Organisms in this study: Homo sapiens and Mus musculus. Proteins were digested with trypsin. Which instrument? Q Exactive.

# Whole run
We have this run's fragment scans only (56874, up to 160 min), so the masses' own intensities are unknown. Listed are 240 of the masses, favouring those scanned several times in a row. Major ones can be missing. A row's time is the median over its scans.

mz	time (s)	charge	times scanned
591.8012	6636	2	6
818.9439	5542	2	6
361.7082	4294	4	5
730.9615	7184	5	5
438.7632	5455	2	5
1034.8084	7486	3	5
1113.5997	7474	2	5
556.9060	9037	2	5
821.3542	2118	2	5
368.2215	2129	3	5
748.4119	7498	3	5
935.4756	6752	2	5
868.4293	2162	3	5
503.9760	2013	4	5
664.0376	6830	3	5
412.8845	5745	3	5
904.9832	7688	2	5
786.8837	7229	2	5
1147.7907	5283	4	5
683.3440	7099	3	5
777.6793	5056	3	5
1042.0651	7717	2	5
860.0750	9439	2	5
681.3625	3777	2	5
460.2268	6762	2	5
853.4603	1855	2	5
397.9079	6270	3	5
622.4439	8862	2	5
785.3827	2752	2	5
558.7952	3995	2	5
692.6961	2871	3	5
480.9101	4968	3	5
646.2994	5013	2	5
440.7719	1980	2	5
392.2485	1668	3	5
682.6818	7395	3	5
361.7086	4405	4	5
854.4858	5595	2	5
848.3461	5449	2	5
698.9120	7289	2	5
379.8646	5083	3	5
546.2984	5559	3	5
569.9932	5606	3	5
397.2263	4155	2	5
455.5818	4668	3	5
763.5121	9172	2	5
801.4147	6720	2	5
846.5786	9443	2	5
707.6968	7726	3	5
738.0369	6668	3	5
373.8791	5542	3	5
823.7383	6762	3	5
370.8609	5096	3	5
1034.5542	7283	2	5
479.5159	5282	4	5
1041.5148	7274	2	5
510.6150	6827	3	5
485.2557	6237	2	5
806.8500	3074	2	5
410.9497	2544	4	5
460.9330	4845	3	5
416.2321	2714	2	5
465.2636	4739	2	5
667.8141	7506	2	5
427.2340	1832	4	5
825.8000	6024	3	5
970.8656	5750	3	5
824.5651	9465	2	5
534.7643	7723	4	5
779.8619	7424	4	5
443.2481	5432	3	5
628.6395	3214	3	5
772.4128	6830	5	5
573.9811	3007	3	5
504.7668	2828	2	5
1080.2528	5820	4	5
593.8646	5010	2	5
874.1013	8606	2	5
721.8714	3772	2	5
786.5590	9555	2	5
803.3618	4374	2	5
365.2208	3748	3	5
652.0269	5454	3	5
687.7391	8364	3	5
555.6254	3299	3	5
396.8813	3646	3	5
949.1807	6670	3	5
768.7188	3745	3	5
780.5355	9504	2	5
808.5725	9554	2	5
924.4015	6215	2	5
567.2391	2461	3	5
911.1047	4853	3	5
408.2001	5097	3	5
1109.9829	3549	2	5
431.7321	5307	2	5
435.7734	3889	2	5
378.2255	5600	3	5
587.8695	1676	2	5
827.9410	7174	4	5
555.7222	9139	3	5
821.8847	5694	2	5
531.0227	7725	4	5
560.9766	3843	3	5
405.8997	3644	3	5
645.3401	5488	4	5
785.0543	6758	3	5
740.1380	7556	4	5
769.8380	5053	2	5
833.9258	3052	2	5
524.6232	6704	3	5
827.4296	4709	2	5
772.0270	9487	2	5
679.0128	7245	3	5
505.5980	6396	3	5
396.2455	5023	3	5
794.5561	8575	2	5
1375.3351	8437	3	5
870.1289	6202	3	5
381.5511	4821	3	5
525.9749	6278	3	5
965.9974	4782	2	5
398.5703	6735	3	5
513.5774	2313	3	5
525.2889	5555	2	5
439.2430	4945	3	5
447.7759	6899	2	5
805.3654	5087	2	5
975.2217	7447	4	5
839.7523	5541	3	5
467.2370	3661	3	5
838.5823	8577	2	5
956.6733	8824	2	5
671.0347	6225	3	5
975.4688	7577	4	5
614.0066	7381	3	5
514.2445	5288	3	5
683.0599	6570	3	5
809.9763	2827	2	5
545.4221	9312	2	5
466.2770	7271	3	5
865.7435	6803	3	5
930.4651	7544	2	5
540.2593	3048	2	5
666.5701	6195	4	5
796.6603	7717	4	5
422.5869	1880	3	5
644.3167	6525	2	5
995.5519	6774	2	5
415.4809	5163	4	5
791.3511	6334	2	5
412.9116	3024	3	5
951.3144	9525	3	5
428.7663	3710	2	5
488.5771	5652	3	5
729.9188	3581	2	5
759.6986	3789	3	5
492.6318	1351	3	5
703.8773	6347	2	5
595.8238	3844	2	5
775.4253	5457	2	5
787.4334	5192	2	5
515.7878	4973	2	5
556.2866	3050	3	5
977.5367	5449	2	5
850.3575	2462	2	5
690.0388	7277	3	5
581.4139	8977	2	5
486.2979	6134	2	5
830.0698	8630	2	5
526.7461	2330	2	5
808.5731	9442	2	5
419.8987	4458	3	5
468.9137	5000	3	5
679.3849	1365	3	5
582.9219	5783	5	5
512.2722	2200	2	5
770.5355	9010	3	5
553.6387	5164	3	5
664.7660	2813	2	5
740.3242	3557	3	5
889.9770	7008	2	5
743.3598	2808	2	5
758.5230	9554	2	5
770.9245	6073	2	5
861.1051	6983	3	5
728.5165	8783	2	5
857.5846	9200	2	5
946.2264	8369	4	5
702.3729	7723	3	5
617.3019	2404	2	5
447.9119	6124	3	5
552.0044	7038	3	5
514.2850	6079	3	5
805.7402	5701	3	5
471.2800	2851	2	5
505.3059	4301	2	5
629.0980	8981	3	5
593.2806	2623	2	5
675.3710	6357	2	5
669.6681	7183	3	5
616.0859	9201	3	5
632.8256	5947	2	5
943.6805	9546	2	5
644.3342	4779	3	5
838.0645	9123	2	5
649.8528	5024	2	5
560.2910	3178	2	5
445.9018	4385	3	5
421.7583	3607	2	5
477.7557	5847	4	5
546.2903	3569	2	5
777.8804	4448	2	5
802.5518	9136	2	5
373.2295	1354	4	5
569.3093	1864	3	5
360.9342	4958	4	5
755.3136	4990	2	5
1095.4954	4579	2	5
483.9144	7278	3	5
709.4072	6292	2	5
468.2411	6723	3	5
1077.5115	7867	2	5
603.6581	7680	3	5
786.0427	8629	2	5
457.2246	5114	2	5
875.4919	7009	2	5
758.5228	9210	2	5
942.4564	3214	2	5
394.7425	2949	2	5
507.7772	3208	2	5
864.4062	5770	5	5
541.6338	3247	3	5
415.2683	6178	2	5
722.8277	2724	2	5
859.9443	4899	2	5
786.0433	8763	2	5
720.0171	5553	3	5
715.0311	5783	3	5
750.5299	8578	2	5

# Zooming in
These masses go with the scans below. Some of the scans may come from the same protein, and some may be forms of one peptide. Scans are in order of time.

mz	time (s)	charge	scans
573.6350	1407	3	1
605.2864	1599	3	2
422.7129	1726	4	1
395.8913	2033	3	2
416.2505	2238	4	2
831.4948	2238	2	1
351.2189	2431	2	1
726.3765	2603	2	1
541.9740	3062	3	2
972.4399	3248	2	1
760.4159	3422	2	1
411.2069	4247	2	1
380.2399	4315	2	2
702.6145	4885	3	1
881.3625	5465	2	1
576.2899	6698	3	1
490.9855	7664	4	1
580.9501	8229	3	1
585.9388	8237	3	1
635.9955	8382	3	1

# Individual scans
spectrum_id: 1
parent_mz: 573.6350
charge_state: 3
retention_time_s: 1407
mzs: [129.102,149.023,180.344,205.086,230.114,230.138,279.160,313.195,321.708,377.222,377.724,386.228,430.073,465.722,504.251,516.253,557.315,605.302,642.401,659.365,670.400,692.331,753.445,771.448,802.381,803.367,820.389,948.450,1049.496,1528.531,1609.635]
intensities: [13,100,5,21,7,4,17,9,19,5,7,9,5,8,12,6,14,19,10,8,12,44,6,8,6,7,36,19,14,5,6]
Peak annotations: 692.331 is y(6); 820.389 is y(7); 605.302 is y(5); 948.450 is y(8); 279.160 is b(5)^2+; 557.315 is b(5); 1049.496 is y(9); 670.400 is b(6); 504.251 is y(4); 642.401 is a(6); 386.228 is b(7)^2+; 771.448 is b(7); 465.722 is y(8)-18^2+; 230.114 is internal TQ; 803.367 is y(7)-17; 753.445 is b(7)-18; 802.381 is y(7)-18; 516.253 is y(9)-18^2+; 377.222 is b(7)-18^2+
First choice: RKGSQITQQSTNQSR
ID confidence: 99%
Source protein: Cyclin-dependent kinase 9 (CDK9, P50750)

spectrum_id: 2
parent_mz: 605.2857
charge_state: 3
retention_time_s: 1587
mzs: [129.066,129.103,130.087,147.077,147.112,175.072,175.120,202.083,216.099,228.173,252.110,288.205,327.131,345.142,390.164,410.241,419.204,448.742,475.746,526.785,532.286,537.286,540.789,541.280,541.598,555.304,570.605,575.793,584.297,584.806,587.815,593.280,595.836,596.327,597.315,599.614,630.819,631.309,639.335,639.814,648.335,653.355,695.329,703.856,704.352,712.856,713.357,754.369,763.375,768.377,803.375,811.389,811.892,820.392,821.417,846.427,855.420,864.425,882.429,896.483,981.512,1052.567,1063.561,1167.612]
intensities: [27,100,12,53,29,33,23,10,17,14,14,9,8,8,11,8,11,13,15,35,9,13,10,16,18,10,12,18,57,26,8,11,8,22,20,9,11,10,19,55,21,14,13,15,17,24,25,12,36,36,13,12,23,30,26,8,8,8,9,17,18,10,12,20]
Peak annotations: 584.297 is y(10)^2+; 639.814 is y(11)-17^2+; 147.077 is a(2); 763.375 is y(13)^2+; 768.377 is y(6); 526.785 is y(9)^2+; 175.072 is b(2); 820.392 is y(14)^2+; 713.357 is y(12)^2+ isotope; 712.856 is y(12)^2+; 175.120 is y(1); 811.892 is y(14)-17^2+; 648.335 is y(11)^2+; 1167.612 is y(10); 639.335 is y(11)-18^2+; 575.793 is y(10)-17^2+; 896.483 is y(7); 216.099 is internal NT; 704.352 is y(12)-17^2+; 703.856 is y(12)-18^2+; 228.173 is internal VK; 653.355 is y(5); 252.110 is internal NH; 448.742 is y(7)^2+; 811.389 is y(14)-18^2+; 754.369 is y(13)-18^2+; 390.164 is b(4); 202.083 is internal SN; 1052.567 is y(9); 288.205 is y(2); 599.614 is prec-17^3+; 345.142 is internal NTE; 327.131 is internal NTE-18
First choice: SSNTEQN(deam)GVKDNNHLR
ID confidence: 99%
Source protein: Isoform 3 of Tudor domain-containing protein 3 (TDRD3, Q9H7E2-3) (or a close relative)

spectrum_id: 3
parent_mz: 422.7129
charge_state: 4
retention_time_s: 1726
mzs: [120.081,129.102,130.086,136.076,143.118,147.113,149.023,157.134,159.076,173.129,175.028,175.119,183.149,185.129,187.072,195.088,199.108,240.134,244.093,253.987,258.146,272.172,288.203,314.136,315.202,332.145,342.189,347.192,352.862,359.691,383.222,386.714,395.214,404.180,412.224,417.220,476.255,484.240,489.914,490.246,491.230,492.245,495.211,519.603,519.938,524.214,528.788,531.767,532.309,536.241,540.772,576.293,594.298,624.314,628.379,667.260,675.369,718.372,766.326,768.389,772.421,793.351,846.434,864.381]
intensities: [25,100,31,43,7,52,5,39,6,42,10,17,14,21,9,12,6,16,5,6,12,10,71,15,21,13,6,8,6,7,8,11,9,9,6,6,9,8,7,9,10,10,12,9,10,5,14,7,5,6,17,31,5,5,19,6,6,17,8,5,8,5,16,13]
Peak annotations: 129.102 is y(1)-18; 147.113 is y(1); 130.086 is y(1)-17; 718.372 is y(6); 846.434 is y(8); 528.788 is y(10)^2+; 258.146 is y(2)-17; 519.938 is y(15)^3+ isotope; 519.603 is y(15)^3+; 395.214 is y(7)^2+; 359.691 is y(6)^2+; 352.862 is y(10)^3+; 532.309 is y(4)
First choice: MGGEEKPIGAGEEKQK
ID confidence: 90%
Source protein: Threonine--tRNA ligase 1, cytoplasmic (TARS1, P26639)

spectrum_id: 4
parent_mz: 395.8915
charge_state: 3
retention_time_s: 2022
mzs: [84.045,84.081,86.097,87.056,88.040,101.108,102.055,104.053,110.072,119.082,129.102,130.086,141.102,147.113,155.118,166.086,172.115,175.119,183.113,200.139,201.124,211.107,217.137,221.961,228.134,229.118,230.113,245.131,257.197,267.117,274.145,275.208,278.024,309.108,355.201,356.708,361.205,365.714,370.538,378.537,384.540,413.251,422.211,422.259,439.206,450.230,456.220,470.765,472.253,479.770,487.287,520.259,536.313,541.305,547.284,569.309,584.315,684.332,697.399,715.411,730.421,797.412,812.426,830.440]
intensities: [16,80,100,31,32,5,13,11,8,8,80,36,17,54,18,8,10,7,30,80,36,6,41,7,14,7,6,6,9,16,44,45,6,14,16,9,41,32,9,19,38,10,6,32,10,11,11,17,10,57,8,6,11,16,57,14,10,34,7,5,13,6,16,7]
Peak annotations: 86.097 is imm(L/I); 84.081 is imm(K-17); 129.102 is y(1)-18; 200.139 is a(2); 479.770 is y(8)^2+; 147.113 is y(1); 275.208 is y(2); 130.086 is y(1)-17; 422.259 is y(7)^2+; 88.040 is imm(D); 365.714 is y(6)^2+; 87.056 is a(1); 470.765 is y(8)-18^2+; 228.134 is b(2); 730.421 is y(6); 456.220 is internal SRPD; 536.313 is y(9)^2+; 472.253 is internal DISR; 413.251 is y(7)-18^2+; 356.708 is y(6)-18^2+; 257.197 is y(2)-18; 487.287 is y(4); 211.107 is b(2)-17; 101.108 is imm(K)
First choice: NLDISRPDKK
ID confidence: 99%
Source protein: Dolichyl-diphosphooligosaccharide--protein glycosyltransferase subunit STT3A (STT3A, P46977)

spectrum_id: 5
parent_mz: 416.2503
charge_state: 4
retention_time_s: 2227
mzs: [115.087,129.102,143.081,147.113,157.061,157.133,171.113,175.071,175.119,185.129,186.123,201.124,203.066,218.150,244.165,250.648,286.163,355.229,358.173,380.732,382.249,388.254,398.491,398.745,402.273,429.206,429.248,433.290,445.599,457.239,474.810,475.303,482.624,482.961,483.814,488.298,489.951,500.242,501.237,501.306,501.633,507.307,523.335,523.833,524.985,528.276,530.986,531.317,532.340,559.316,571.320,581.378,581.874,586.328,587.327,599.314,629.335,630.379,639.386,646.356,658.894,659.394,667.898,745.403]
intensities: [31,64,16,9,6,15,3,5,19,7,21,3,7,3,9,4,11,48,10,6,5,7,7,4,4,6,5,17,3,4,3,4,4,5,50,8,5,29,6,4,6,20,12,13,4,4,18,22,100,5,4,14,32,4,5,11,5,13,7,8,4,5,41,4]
Peak annotations: 532.340 is y(9)^2+; 483.814 is y(8)^2+; 355.229 is y(9)^3+; 667.898 is y(12)^2+; 581.874 is y(10)^2+; 115.087 is a(2); 500.242 is b(6); 531.317 is y(15)^3+ isotope; 186.123 is internal GK; 507.307 is y(14)^3+; 175.119 is y(1); 530.986 is y(15)^3+; 433.290 is y(7)^2+; 143.081 is b(2); 581.378 is y(5); 523.833 is y(9)-18^2+ isotope; 630.379 is y(11)-18^2+; 523.335 is y(9)-18^2+; 599.314 is b(7); 358.173 is internal GKGD; 488.298 is y(13)^3+; 639.386 is y(11)^2+; 388.254 is y(10)^3+; 398.491 is y(15)^4+; 380.732 is y(14)^4+; 659.394 is y(12)-18^2+ isotope; 475.303 is y(8)-17^2+; 658.894 is y(12)-18^2+; 571.320 is a(7); 398.745 is y(15)^4+ isotope; 445.599 is y(12)^3+; 474.810 is y(8)-18^2+
First choice: AAGKGDVPTKRPPVLR
ID confidence: 99%
Source protein: Large ribosomal subunit protein eL8 (RPL7A, P62424)

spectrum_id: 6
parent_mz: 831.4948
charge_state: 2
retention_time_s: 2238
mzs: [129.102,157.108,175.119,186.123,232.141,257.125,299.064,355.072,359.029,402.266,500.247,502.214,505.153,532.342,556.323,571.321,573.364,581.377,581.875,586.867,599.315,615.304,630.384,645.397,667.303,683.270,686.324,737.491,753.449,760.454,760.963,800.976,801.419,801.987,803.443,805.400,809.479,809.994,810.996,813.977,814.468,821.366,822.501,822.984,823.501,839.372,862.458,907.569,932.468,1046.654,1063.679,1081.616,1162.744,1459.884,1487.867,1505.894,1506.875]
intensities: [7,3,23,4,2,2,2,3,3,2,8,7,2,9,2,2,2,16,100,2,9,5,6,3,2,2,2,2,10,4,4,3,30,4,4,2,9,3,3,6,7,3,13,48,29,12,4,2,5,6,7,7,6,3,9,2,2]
The same neutral mass as scan 5, in a different charge state and at about the same time. The peaks in common include that scan's b(6), b(7), y(1), y(5), y(9)^2+ and y(10)^2+.
Peak annotations: 581.875 is y(10)^2+; 822.984 is prec-17^2+; 175.119 is y(1); 581.377 is y(5); 1487.867 is b(15); 532.342 is y(9)^2+; 599.315 is b(7); 500.247 is b(6); 1081.616 is b(11); 1063.679 is y(9); 1046.654 is y(9)-17; 1162.744 is y(10); 630.384 is y(11)-18^2+; 760.454 is y(14)^2+; 186.123 is internal GK; 157.108 is y(1)-18; 1459.884 is a(15); 571.321 is a(7); 573.364 is y(10)-17^2+
First choice: AAGKGDVPTKRPPVLR
ID confidence: 90%
Source protein: Large ribosomal subunit protein eL8 (RPL7A, P62424)

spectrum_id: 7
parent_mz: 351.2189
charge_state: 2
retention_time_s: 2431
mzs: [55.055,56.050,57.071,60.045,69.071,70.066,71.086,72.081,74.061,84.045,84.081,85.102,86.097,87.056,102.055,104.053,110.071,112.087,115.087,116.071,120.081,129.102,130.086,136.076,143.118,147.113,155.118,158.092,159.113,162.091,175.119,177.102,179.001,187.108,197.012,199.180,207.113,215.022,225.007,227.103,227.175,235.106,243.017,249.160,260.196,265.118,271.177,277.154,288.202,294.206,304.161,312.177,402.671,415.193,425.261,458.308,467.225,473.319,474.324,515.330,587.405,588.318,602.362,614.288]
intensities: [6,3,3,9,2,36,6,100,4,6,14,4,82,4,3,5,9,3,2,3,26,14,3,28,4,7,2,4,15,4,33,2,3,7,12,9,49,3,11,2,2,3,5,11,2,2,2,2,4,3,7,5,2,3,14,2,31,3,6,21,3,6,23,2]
Peak annotations: 72.081 is imm(V); 86.097 is imm(L/I); 175.119 is y(1); 602.362 is y(6); 515.330 is y(5); 159.113 is a(2); 60.045 is imm(S); 199.180 is internal IL-28; 187.108 is b(2); 158.092 is y(1)-17; 288.202 is y(2); 112.087 is imm(R-17); 458.308 is y(4); 271.177 is y(2)-17; 227.175 is internal IL
First choice: VSGGILR
ID confidence: 98%
Source protein: Egl nine homolog 1 (EGLN1, Q9GZT9)

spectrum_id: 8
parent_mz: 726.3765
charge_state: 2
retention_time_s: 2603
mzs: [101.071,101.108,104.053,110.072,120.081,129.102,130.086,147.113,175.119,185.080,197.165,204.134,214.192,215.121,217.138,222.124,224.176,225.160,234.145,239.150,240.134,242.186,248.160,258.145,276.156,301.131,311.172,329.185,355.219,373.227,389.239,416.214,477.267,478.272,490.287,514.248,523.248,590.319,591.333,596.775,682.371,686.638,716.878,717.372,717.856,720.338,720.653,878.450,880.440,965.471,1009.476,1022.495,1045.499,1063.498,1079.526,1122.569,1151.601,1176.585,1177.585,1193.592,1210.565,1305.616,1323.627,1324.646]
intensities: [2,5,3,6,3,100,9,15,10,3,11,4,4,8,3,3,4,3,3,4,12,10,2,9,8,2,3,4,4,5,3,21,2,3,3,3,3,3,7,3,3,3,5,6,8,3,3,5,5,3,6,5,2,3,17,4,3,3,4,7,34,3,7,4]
Peak annotations: 129.102 is y(1)-18; 1210.565 is y(12); 1079.526 is y(11); 147.113 is y(1); 242.186 is b(2); 258.145 is y(2)-18; 130.086 is y(1)-17; 276.156 is y(2); 717.856 is prec-17^2+; 591.333 is y(5); 1323.627 is y(13); 717.372 is prec-18^2+; 101.108 is a(1); 1022.495 is y(10); 373.227 is b(3); 878.450 is y(8); 214.192 is a(2); 224.176 is b(2)-18; 1177.585 is b(12) isotope; 355.219 is b(3)-18; 1176.585 is b(12); 1063.498 is b(11); 490.287 is y(4); 965.471 is y(9); 389.239 is y(3); 596.775 is y(12)-18^2+; 104.053 is imm(M); 523.248 is b(11)-18^2+; 1305.616 is b(13); 225.160 is b(2)-17; 1045.499 is b(11)-18
First choice: KIMGGSGTETTLEK
ID confidence: 99%
Source protein: Leucine zipper protein 1 (LUZP1, Q86V48)

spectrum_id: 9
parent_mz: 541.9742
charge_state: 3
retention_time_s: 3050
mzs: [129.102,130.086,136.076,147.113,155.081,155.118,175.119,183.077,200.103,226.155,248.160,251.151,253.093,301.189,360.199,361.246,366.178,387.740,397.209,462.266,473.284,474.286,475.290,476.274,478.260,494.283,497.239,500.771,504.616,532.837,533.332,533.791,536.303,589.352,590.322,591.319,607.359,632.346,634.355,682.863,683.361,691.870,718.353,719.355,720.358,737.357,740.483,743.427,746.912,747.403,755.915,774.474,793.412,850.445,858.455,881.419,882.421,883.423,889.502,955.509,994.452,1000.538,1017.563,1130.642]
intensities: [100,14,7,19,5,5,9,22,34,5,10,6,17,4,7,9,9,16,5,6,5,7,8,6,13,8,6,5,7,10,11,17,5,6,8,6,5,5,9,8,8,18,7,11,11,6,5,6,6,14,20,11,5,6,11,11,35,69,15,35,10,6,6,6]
Peak annotations: 129.102 is y(1)-18; 755.915 is y(13)^2+; 147.113 is y(1); 691.870 is y(12)^2+; 889.502 is y(8); 747.403 is y(13)-17^2+; 130.086 is y(1)-17; 366.178 is internal EHV; 683.361 is y(12)-17^2+; 682.863 is y(12)-18^2+; 1000.538 is y(9)-17; 746.912 is y(13)-18^2+; 1017.563 is y(9); 589.352 is b(5)-18; 607.359 is b(5); 500.771 is y(9)-17^2+; 536.303 is prec-17^3+
First choice: LKEHVQSLETQIAK
ID confidence: 90%
Source protein: Protein BCAP (Odf2l, Q9D478, Mus musculus)

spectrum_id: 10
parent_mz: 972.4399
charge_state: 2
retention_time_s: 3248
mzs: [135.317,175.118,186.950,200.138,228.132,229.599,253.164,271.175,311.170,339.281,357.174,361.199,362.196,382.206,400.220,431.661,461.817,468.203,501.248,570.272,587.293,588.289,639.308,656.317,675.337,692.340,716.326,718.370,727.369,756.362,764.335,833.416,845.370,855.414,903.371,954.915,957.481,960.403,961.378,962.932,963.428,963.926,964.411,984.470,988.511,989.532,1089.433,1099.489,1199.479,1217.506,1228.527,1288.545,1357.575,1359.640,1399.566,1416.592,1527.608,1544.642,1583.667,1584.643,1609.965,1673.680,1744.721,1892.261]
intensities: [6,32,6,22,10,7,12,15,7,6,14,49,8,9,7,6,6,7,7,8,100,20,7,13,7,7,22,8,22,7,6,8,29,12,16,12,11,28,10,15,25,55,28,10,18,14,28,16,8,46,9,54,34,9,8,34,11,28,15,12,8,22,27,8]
Peak annotations: 587.293 is y(4); 963.926 is prec-17^2+; 1288.545 is y(10); 361.199 is y(2); 1217.506 is y(9); 1357.575 is b(12); 1416.592 is y(11); 175.118 is y(1); 845.370 is y(6); 960.403 is y(7); 1544.642 is y(12); 1089.433 is y(8); 1744.721 is y(14); 963.428 is prec-18^2+; 716.326 is y(5); 727.369 is b(7); 200.138 is b(2); 1673.680 is y(13); 1099.489 is b(10); 271.175 is b(3); 1583.667 is b(14); 253.164 is b(3)-18; 855.414 is b(8); 1527.608 is y(12)-17; 984.470 is b(9); 1228.527 is b(11); 382.206 is b(4)-18; 1199.479 is y(9)-18; 1399.566 is y(11)-17; 570.272 is y(4)-17; 639.308 is b(6)-17; 400.220 is b(4); 764.335 is y(12)-17^2+
First choice: AKAEQQAQEDEEPEWR
ID confidence: 99%
Source protein: RalA-binding protein 1 (RALBP1, Q15311)

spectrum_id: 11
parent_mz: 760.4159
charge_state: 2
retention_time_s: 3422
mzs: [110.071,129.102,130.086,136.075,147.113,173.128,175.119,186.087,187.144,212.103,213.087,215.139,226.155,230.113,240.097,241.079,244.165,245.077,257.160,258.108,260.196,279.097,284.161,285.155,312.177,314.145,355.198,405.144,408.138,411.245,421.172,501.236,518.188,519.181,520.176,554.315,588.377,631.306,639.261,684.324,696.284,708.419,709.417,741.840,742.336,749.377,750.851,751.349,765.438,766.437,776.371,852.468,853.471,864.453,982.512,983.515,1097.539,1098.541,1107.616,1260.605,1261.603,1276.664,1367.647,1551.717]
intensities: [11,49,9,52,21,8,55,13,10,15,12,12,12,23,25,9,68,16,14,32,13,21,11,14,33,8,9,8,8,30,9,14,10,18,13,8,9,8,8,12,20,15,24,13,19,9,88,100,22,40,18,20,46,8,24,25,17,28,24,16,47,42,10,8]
Peak annotations: 244.165 is y(2); 129.102 is y(1)-18; 1276.664 is b(13); 1107.616 is y(10); 147.113 is y(1); 257.160 is a(4); 285.155 is b(4); 186.087 is b(3); 226.155 is y(2)-18; 355.198 is y(3)-18; 130.086 is y(1)-17; 554.315 is y(10)^2+
First choice: GGAVQPPRDGVLEPK
ID confidence: 90%
Source protein: RalA-binding protein 1 (RALBP1, Q15311)
Probable co-eluting peptide: QEYDESGPSIVHR (2+, m/z 758.85): 175.119 is y(1); 258.108 is b(2); 312.177 is y(2); 411.245 is y(3); 421.172 is b(3); 708.419 is y(6); 765.438 is y(7); 852.468 is y(8)

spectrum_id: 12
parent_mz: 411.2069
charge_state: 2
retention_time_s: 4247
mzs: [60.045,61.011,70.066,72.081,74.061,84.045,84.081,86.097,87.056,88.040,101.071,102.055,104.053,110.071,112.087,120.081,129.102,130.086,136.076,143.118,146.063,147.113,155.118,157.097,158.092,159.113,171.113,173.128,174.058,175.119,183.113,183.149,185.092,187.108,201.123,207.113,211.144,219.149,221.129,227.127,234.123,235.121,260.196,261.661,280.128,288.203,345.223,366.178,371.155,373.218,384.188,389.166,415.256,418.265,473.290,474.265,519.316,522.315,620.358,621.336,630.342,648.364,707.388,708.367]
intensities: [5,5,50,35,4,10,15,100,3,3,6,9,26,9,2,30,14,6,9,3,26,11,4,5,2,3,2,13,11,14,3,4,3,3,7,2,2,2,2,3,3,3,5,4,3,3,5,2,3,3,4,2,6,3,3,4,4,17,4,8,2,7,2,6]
Peak annotations: 86.097 is imm(L/I); 104.053 is imm(M); 146.063 is a(1); 84.081 is imm(K-17); 129.102 is y(1)-18; 174.058 is b(1); 147.113 is y(1); 84.045 is imm(E-18); 102.055 is imm(E); 201.123 is y(4)-17^2+; 648.364 is y(6); 130.086 is y(1)-17; 60.045 is imm(S); 260.196 is y(2); 519.316 is y(5); 74.061 is imm(T); 418.265 is y(4); 630.342 is y(6)-18; 389.166 is internal ETSA
First choice: (ac)-METSALK
ID confidence: 99%
Source protein: Replication factor C subunit 5 (RFC5, P40937)

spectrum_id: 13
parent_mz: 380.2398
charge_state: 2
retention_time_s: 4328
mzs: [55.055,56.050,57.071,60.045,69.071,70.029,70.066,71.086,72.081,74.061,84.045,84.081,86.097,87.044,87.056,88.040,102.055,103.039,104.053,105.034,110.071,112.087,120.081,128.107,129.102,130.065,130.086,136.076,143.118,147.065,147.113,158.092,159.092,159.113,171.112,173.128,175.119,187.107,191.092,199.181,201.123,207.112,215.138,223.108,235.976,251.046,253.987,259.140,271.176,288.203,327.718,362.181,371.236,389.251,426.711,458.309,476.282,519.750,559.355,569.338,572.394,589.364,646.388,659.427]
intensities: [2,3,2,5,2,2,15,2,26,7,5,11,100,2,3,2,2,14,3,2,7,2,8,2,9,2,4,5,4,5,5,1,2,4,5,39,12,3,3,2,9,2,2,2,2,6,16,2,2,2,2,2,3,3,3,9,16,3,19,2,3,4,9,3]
Peak annotations: 86.097 is imm(L/I); 476.282 is y(4); 175.119 is y(1); 646.388 is y(6); 74.061 is imm(T); 171.112 is b(2); 60.045 is imm(S); 143.118 is a(2); 589.364 is y(5); 389.251 is y(3); 112.087 is imm(R-17); 259.140 is y(2)-17; 158.092 is y(1)-17
First choice: LGISLTR
ID confidence: 95%
Source protein: Patatin-like phospholipase domain-containing protein 2 (PNPLA2, Q96AD5) (or a close relative)

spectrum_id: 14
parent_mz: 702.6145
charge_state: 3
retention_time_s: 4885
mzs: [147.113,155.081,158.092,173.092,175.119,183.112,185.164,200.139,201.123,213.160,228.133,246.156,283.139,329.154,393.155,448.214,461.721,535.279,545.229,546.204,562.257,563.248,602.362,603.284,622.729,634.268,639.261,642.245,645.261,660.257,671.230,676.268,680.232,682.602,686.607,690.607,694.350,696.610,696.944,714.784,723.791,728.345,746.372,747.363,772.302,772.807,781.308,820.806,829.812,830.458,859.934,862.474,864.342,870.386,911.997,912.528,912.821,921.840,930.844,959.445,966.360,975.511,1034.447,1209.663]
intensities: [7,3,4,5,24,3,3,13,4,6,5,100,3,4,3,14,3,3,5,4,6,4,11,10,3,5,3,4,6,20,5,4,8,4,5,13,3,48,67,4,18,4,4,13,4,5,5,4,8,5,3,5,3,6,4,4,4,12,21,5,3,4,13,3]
Peak annotations: 246.156 is y(2); 696.944 is prec-17^3+; 696.610 is prec-18^3+; 175.119 is y(1); 930.844 is b(17)^2+; 660.257 is b(6); 723.791 is y(13)^2+; 448.214 is y(4); 747.363 is y(7); 921.840 is b(17)-18^2+; 829.812 is b(15)^2+; 680.232 is b(12)^2+; 645.261 is y(17)^3+; 781.308 is y(14)^2+; 772.807 is b(14)^2+ isotope; 671.230 is b(12)-18^2+; 634.268 is y(6); 545.229 is b(5); 820.806 is b(15)-18^2+; 642.245 is b(6)-18; 772.302 is b(14)^2+; 714.784 is y(13)-18^2+; 158.092 is y(1)-17; 563.248 is y(5); 329.154 is b(3); 622.729 is b(11)^2+; 966.360 is b(18)^2+; 864.342 is b(8)
First choice: GDRSEDFGVNEDLADSDAR, carrying a calcium ion in place of two protons (+37.947 Da) at an undetermined site
ID confidence: 90%
Source protein: Annexin A1 (ANXA1, P04083)

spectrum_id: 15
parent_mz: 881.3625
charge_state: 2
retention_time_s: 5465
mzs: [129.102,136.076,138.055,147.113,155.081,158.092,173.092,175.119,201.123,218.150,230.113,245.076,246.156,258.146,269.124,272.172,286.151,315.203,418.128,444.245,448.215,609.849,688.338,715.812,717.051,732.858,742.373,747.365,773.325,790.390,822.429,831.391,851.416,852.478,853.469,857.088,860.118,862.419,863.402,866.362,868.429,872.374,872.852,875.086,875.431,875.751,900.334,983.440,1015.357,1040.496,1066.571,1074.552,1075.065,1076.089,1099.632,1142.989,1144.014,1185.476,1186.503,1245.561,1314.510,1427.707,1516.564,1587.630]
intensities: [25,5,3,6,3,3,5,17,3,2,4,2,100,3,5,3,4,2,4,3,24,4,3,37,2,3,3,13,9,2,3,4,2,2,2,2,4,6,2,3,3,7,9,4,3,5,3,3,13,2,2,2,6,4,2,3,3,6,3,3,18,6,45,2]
Peak annotations: none
First choice: no reliable match

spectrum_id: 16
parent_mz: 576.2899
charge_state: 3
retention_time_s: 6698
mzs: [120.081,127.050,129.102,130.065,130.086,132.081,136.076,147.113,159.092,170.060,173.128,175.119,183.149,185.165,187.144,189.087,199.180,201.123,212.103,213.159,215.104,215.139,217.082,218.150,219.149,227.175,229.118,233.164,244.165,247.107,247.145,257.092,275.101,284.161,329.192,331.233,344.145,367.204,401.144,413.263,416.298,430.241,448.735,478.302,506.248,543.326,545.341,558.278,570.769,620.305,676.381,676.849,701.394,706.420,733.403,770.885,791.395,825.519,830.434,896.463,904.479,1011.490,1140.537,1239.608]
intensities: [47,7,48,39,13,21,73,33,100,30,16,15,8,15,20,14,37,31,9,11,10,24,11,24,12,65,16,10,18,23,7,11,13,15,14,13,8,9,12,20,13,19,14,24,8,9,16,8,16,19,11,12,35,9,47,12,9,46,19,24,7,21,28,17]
Peak annotations: 159.092 is imm(W); 136.076 is imm(Y); 129.102 is y(1)-18; 733.403 is y(6); 147.113 is y(1); 1140.537 is y(9); 896.463 is y(7); 1011.490 is y(8); 620.305 is y(10)^2+; 1239.608 is y(10); 570.769 is y(9)^2+; 545.341 is y(4); 448.735 is y(7)^2+; 130.086 is y(1)-17; 416.298 is y(3); 770.885 is y(13)^2+; 676.849 is y(11)^2+; 676.381 is y(5); 367.204 is y(6)^2+; 344.145 is internal VED; 506.248 is y(8)^2+
First choice: WSTLVEDYGMELRK
ID confidence: 99%
Source protein: 26S proteasome non-ATPase regulatory subunit 12 (PSMD12, O00232)

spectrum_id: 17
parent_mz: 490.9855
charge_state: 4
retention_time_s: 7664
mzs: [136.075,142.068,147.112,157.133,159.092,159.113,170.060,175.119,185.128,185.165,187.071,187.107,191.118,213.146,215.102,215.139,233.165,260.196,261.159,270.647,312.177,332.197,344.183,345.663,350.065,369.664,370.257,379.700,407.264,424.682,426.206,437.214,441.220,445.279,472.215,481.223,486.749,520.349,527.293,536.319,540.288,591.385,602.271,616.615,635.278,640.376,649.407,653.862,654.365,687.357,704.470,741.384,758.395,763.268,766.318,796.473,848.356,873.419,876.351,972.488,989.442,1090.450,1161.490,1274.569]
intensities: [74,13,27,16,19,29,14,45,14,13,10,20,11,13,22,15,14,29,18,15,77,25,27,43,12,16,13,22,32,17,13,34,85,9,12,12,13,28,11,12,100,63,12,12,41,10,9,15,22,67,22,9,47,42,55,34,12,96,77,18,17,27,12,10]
Peak annotations: 873.419 is y(8); 136.075 is imm(Y); 687.357 is y(6); 758.395 is y(7); 437.214 is y(8)^2+; 147.112 is y(1); 344.183 is y(6)^2+; 379.700 is y(7)^2+
First choice: (ac)-YGPQTQLEEDAITPNDK
ID confidence: 90%
Source protein: Probable tRNA (uracil-O(2)-)-methyltransferase (TRMT44, Q8IYL2)

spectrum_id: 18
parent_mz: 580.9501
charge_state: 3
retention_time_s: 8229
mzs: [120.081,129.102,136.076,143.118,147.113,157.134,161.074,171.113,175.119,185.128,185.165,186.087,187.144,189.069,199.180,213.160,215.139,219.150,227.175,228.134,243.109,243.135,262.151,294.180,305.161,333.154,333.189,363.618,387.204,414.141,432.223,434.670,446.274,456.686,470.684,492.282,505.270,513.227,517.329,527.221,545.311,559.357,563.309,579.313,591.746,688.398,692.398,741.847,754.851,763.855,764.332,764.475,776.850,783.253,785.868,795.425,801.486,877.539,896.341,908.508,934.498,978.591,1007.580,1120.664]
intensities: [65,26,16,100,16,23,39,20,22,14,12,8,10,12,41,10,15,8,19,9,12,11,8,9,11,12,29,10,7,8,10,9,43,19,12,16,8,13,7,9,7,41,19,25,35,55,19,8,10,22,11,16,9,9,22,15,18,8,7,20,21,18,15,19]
Peak annotations: 143.118 is a(2); 688.398 is y(6); 446.274 is y(4); 559.357 is y(5); 333.189 is y(3); 175.119 is y(1); 785.868 is y(14)^2+; 171.113 is b(2); 801.486 is y(7); 228.134 is b(3); 262.151 is y(2)
First choice: GLGTDEDTLIEILASR + a calcium ion in place of two protons (+37.947 Da) (site open)
ID confidence: 90%
Source protein: Annexin A1 (ANXA1, P04083)

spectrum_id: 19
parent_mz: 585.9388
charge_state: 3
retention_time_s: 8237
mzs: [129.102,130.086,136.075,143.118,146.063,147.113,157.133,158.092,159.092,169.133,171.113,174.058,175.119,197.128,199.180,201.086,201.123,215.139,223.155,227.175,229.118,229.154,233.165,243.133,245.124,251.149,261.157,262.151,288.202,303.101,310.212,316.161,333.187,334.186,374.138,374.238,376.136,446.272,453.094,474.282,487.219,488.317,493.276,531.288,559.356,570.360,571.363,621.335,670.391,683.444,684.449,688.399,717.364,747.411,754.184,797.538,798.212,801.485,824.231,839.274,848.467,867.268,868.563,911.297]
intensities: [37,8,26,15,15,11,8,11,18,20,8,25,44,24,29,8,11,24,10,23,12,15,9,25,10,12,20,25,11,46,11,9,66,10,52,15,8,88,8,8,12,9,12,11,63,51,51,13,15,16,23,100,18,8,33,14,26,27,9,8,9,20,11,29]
Relative to scan 18, the neutral mass is about 14.97 Da heavier. Shared peaks include that scan's b(2), y(1), y(2), y(3), y(4), y(5), y(6) and y(7).
Peak annotations: 688.399 is y(6); 446.272 is y(4); 333.187 is y(3); 559.356 is y(5); 175.119 is y(1); 801.485 is y(7); 262.151 is y(2); 143.118 is a(2); 670.391 is y(6)-18; 621.335 is y(11)-18^2+; 158.092 is y(1)-17; 245.124 is y(2)-17; 316.161 is y(3)-17; 824.231 is b(8)-18; 171.113 is b(2)
First choice: GLGTDEDTLIEILASR + an iron(III) ion in place of three protons (+52.911 Da) (site open)
ID confidence: 90%
Source protein: Annexin A1 (ANXA1, P04083)

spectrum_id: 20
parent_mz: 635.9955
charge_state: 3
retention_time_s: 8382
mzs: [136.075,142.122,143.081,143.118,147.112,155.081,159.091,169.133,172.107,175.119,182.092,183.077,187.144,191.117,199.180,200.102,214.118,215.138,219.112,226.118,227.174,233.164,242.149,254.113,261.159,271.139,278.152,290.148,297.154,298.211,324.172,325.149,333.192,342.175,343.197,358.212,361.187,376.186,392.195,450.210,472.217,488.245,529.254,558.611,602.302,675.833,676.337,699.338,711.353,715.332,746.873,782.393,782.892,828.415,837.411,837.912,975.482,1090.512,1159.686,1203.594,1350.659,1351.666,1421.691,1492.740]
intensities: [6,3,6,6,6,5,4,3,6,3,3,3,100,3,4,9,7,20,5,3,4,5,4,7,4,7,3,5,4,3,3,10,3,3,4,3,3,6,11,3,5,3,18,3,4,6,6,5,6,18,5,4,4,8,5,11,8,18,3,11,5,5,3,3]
Peak annotations: 187.144 is a(2); 215.138 is b(2); 529.254 is y(4); 1090.512 is y(8); 715.332 is y(5); 392.195 is y(3); 1203.594 is y(9); 837.912 is y(14)-17^2+; 200.102 is internal QA; 975.482 is y(7); 828.415 is y(6); 271.139 is internal QAA; 214.118 is internal AAA; 376.186 is internal FLD; 172.107 is internal QA-28; 676.337 is y(10)^2+ isotope; 711.353 is y(11)^2+; 147.112 is y(1); 143.081 is internal AA; 675.833 is y(10)^2+; 1351.666 is y(10) isotope; 837.411 is y(14)-18^2+; 1350.659 is y(10); 290.148 is internal AAF; 233.164 is internal FL-28; 219.112 is internal AF; 746.873 is y(12)^2+; 343.197 is b(3); 159.091 is imm(W); 782.892 is y(13)^2+ isotope; 602.302 is y(9)^2+; 261.159 is internal FL; 242.149 is internal LQ; 782.393 is y(13)^2+; 488.245 is y(7)^2+; 1421.691 is y(11); 361.187 is internal AAAF; 278.152 is y(2); 191.117 is internal AF-28; 342.175 is internal QAAA; 1492.740 is y(12)
First choice: TLQAAAFLDFLWHNMK
ID confidence: 99%
Source protein: Transducin beta-like protein 3 (TBL3, Q12788)

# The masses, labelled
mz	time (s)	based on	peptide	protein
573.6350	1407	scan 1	RKGSQITQQSTNQSR	CDK9
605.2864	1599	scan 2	SSNTEQN(deam)GVKDNNHLR	TDRD3 (or a close relative)
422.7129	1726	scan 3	MGGEEKPIGAGEEKQK	TARS1
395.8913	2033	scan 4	NLDISRPDKK	STT3A
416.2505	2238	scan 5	AAGKGDVPTKRPPVLR	RPL7A
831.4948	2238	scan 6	AAGKGDVPTKRPPVLR	RPL7A
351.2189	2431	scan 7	VSGGILR	EGLN1
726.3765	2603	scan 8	KIMGGSGTETTLEK	LUZP1
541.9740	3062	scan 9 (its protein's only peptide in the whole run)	LKEHVQSLETQIAK	Odf2l (rests on one peptide)
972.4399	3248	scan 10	AKAEQQAQEDEEPEWR	RALBP1
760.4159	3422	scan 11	GGAVQPPRDGVLEPK	RALBP1
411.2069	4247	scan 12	(ac)-METSALK	RFC5
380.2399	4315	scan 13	LGISLTR	PNPLA2 (or a close relative)
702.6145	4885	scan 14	GDRSEDFGVNEDLADSDAR with a calcium ion in place of two protons (+37.947 Da) (unlocalised)	ANXA1
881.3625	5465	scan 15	unassigned	-
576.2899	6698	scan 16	WSTLVEDYGMELRK	PSMD12
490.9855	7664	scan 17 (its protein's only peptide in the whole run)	(ac)-YGPQTQLEEDAITPNDK	TRMT44 (rests on one peptide)
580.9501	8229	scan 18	GLGTDEDTLIEILASR and a calcium ion in place of two protons (+37.947 Da), position not fixed by the fragments	ANXA1
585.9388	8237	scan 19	GLGTDEDTLIEILASR with an iron(III) ion in place of three protons (+52.911 Da) (unlocalised)	ANXA1
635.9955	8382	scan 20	TLQAAAFLDFLWHNMK	TBL3

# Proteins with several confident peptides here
- Scans 10 and 11: 2 peptides of RalA-binding protein 1 (RALBP1, Q15311). These scans cover residues 599-629 of its 655 residues.
- Scans 14, 18 and 19: 2 peptides of Annexin A1 (ANXA1, P04083). These scans cover residues 129-144 and 186-204 of its 346 residues.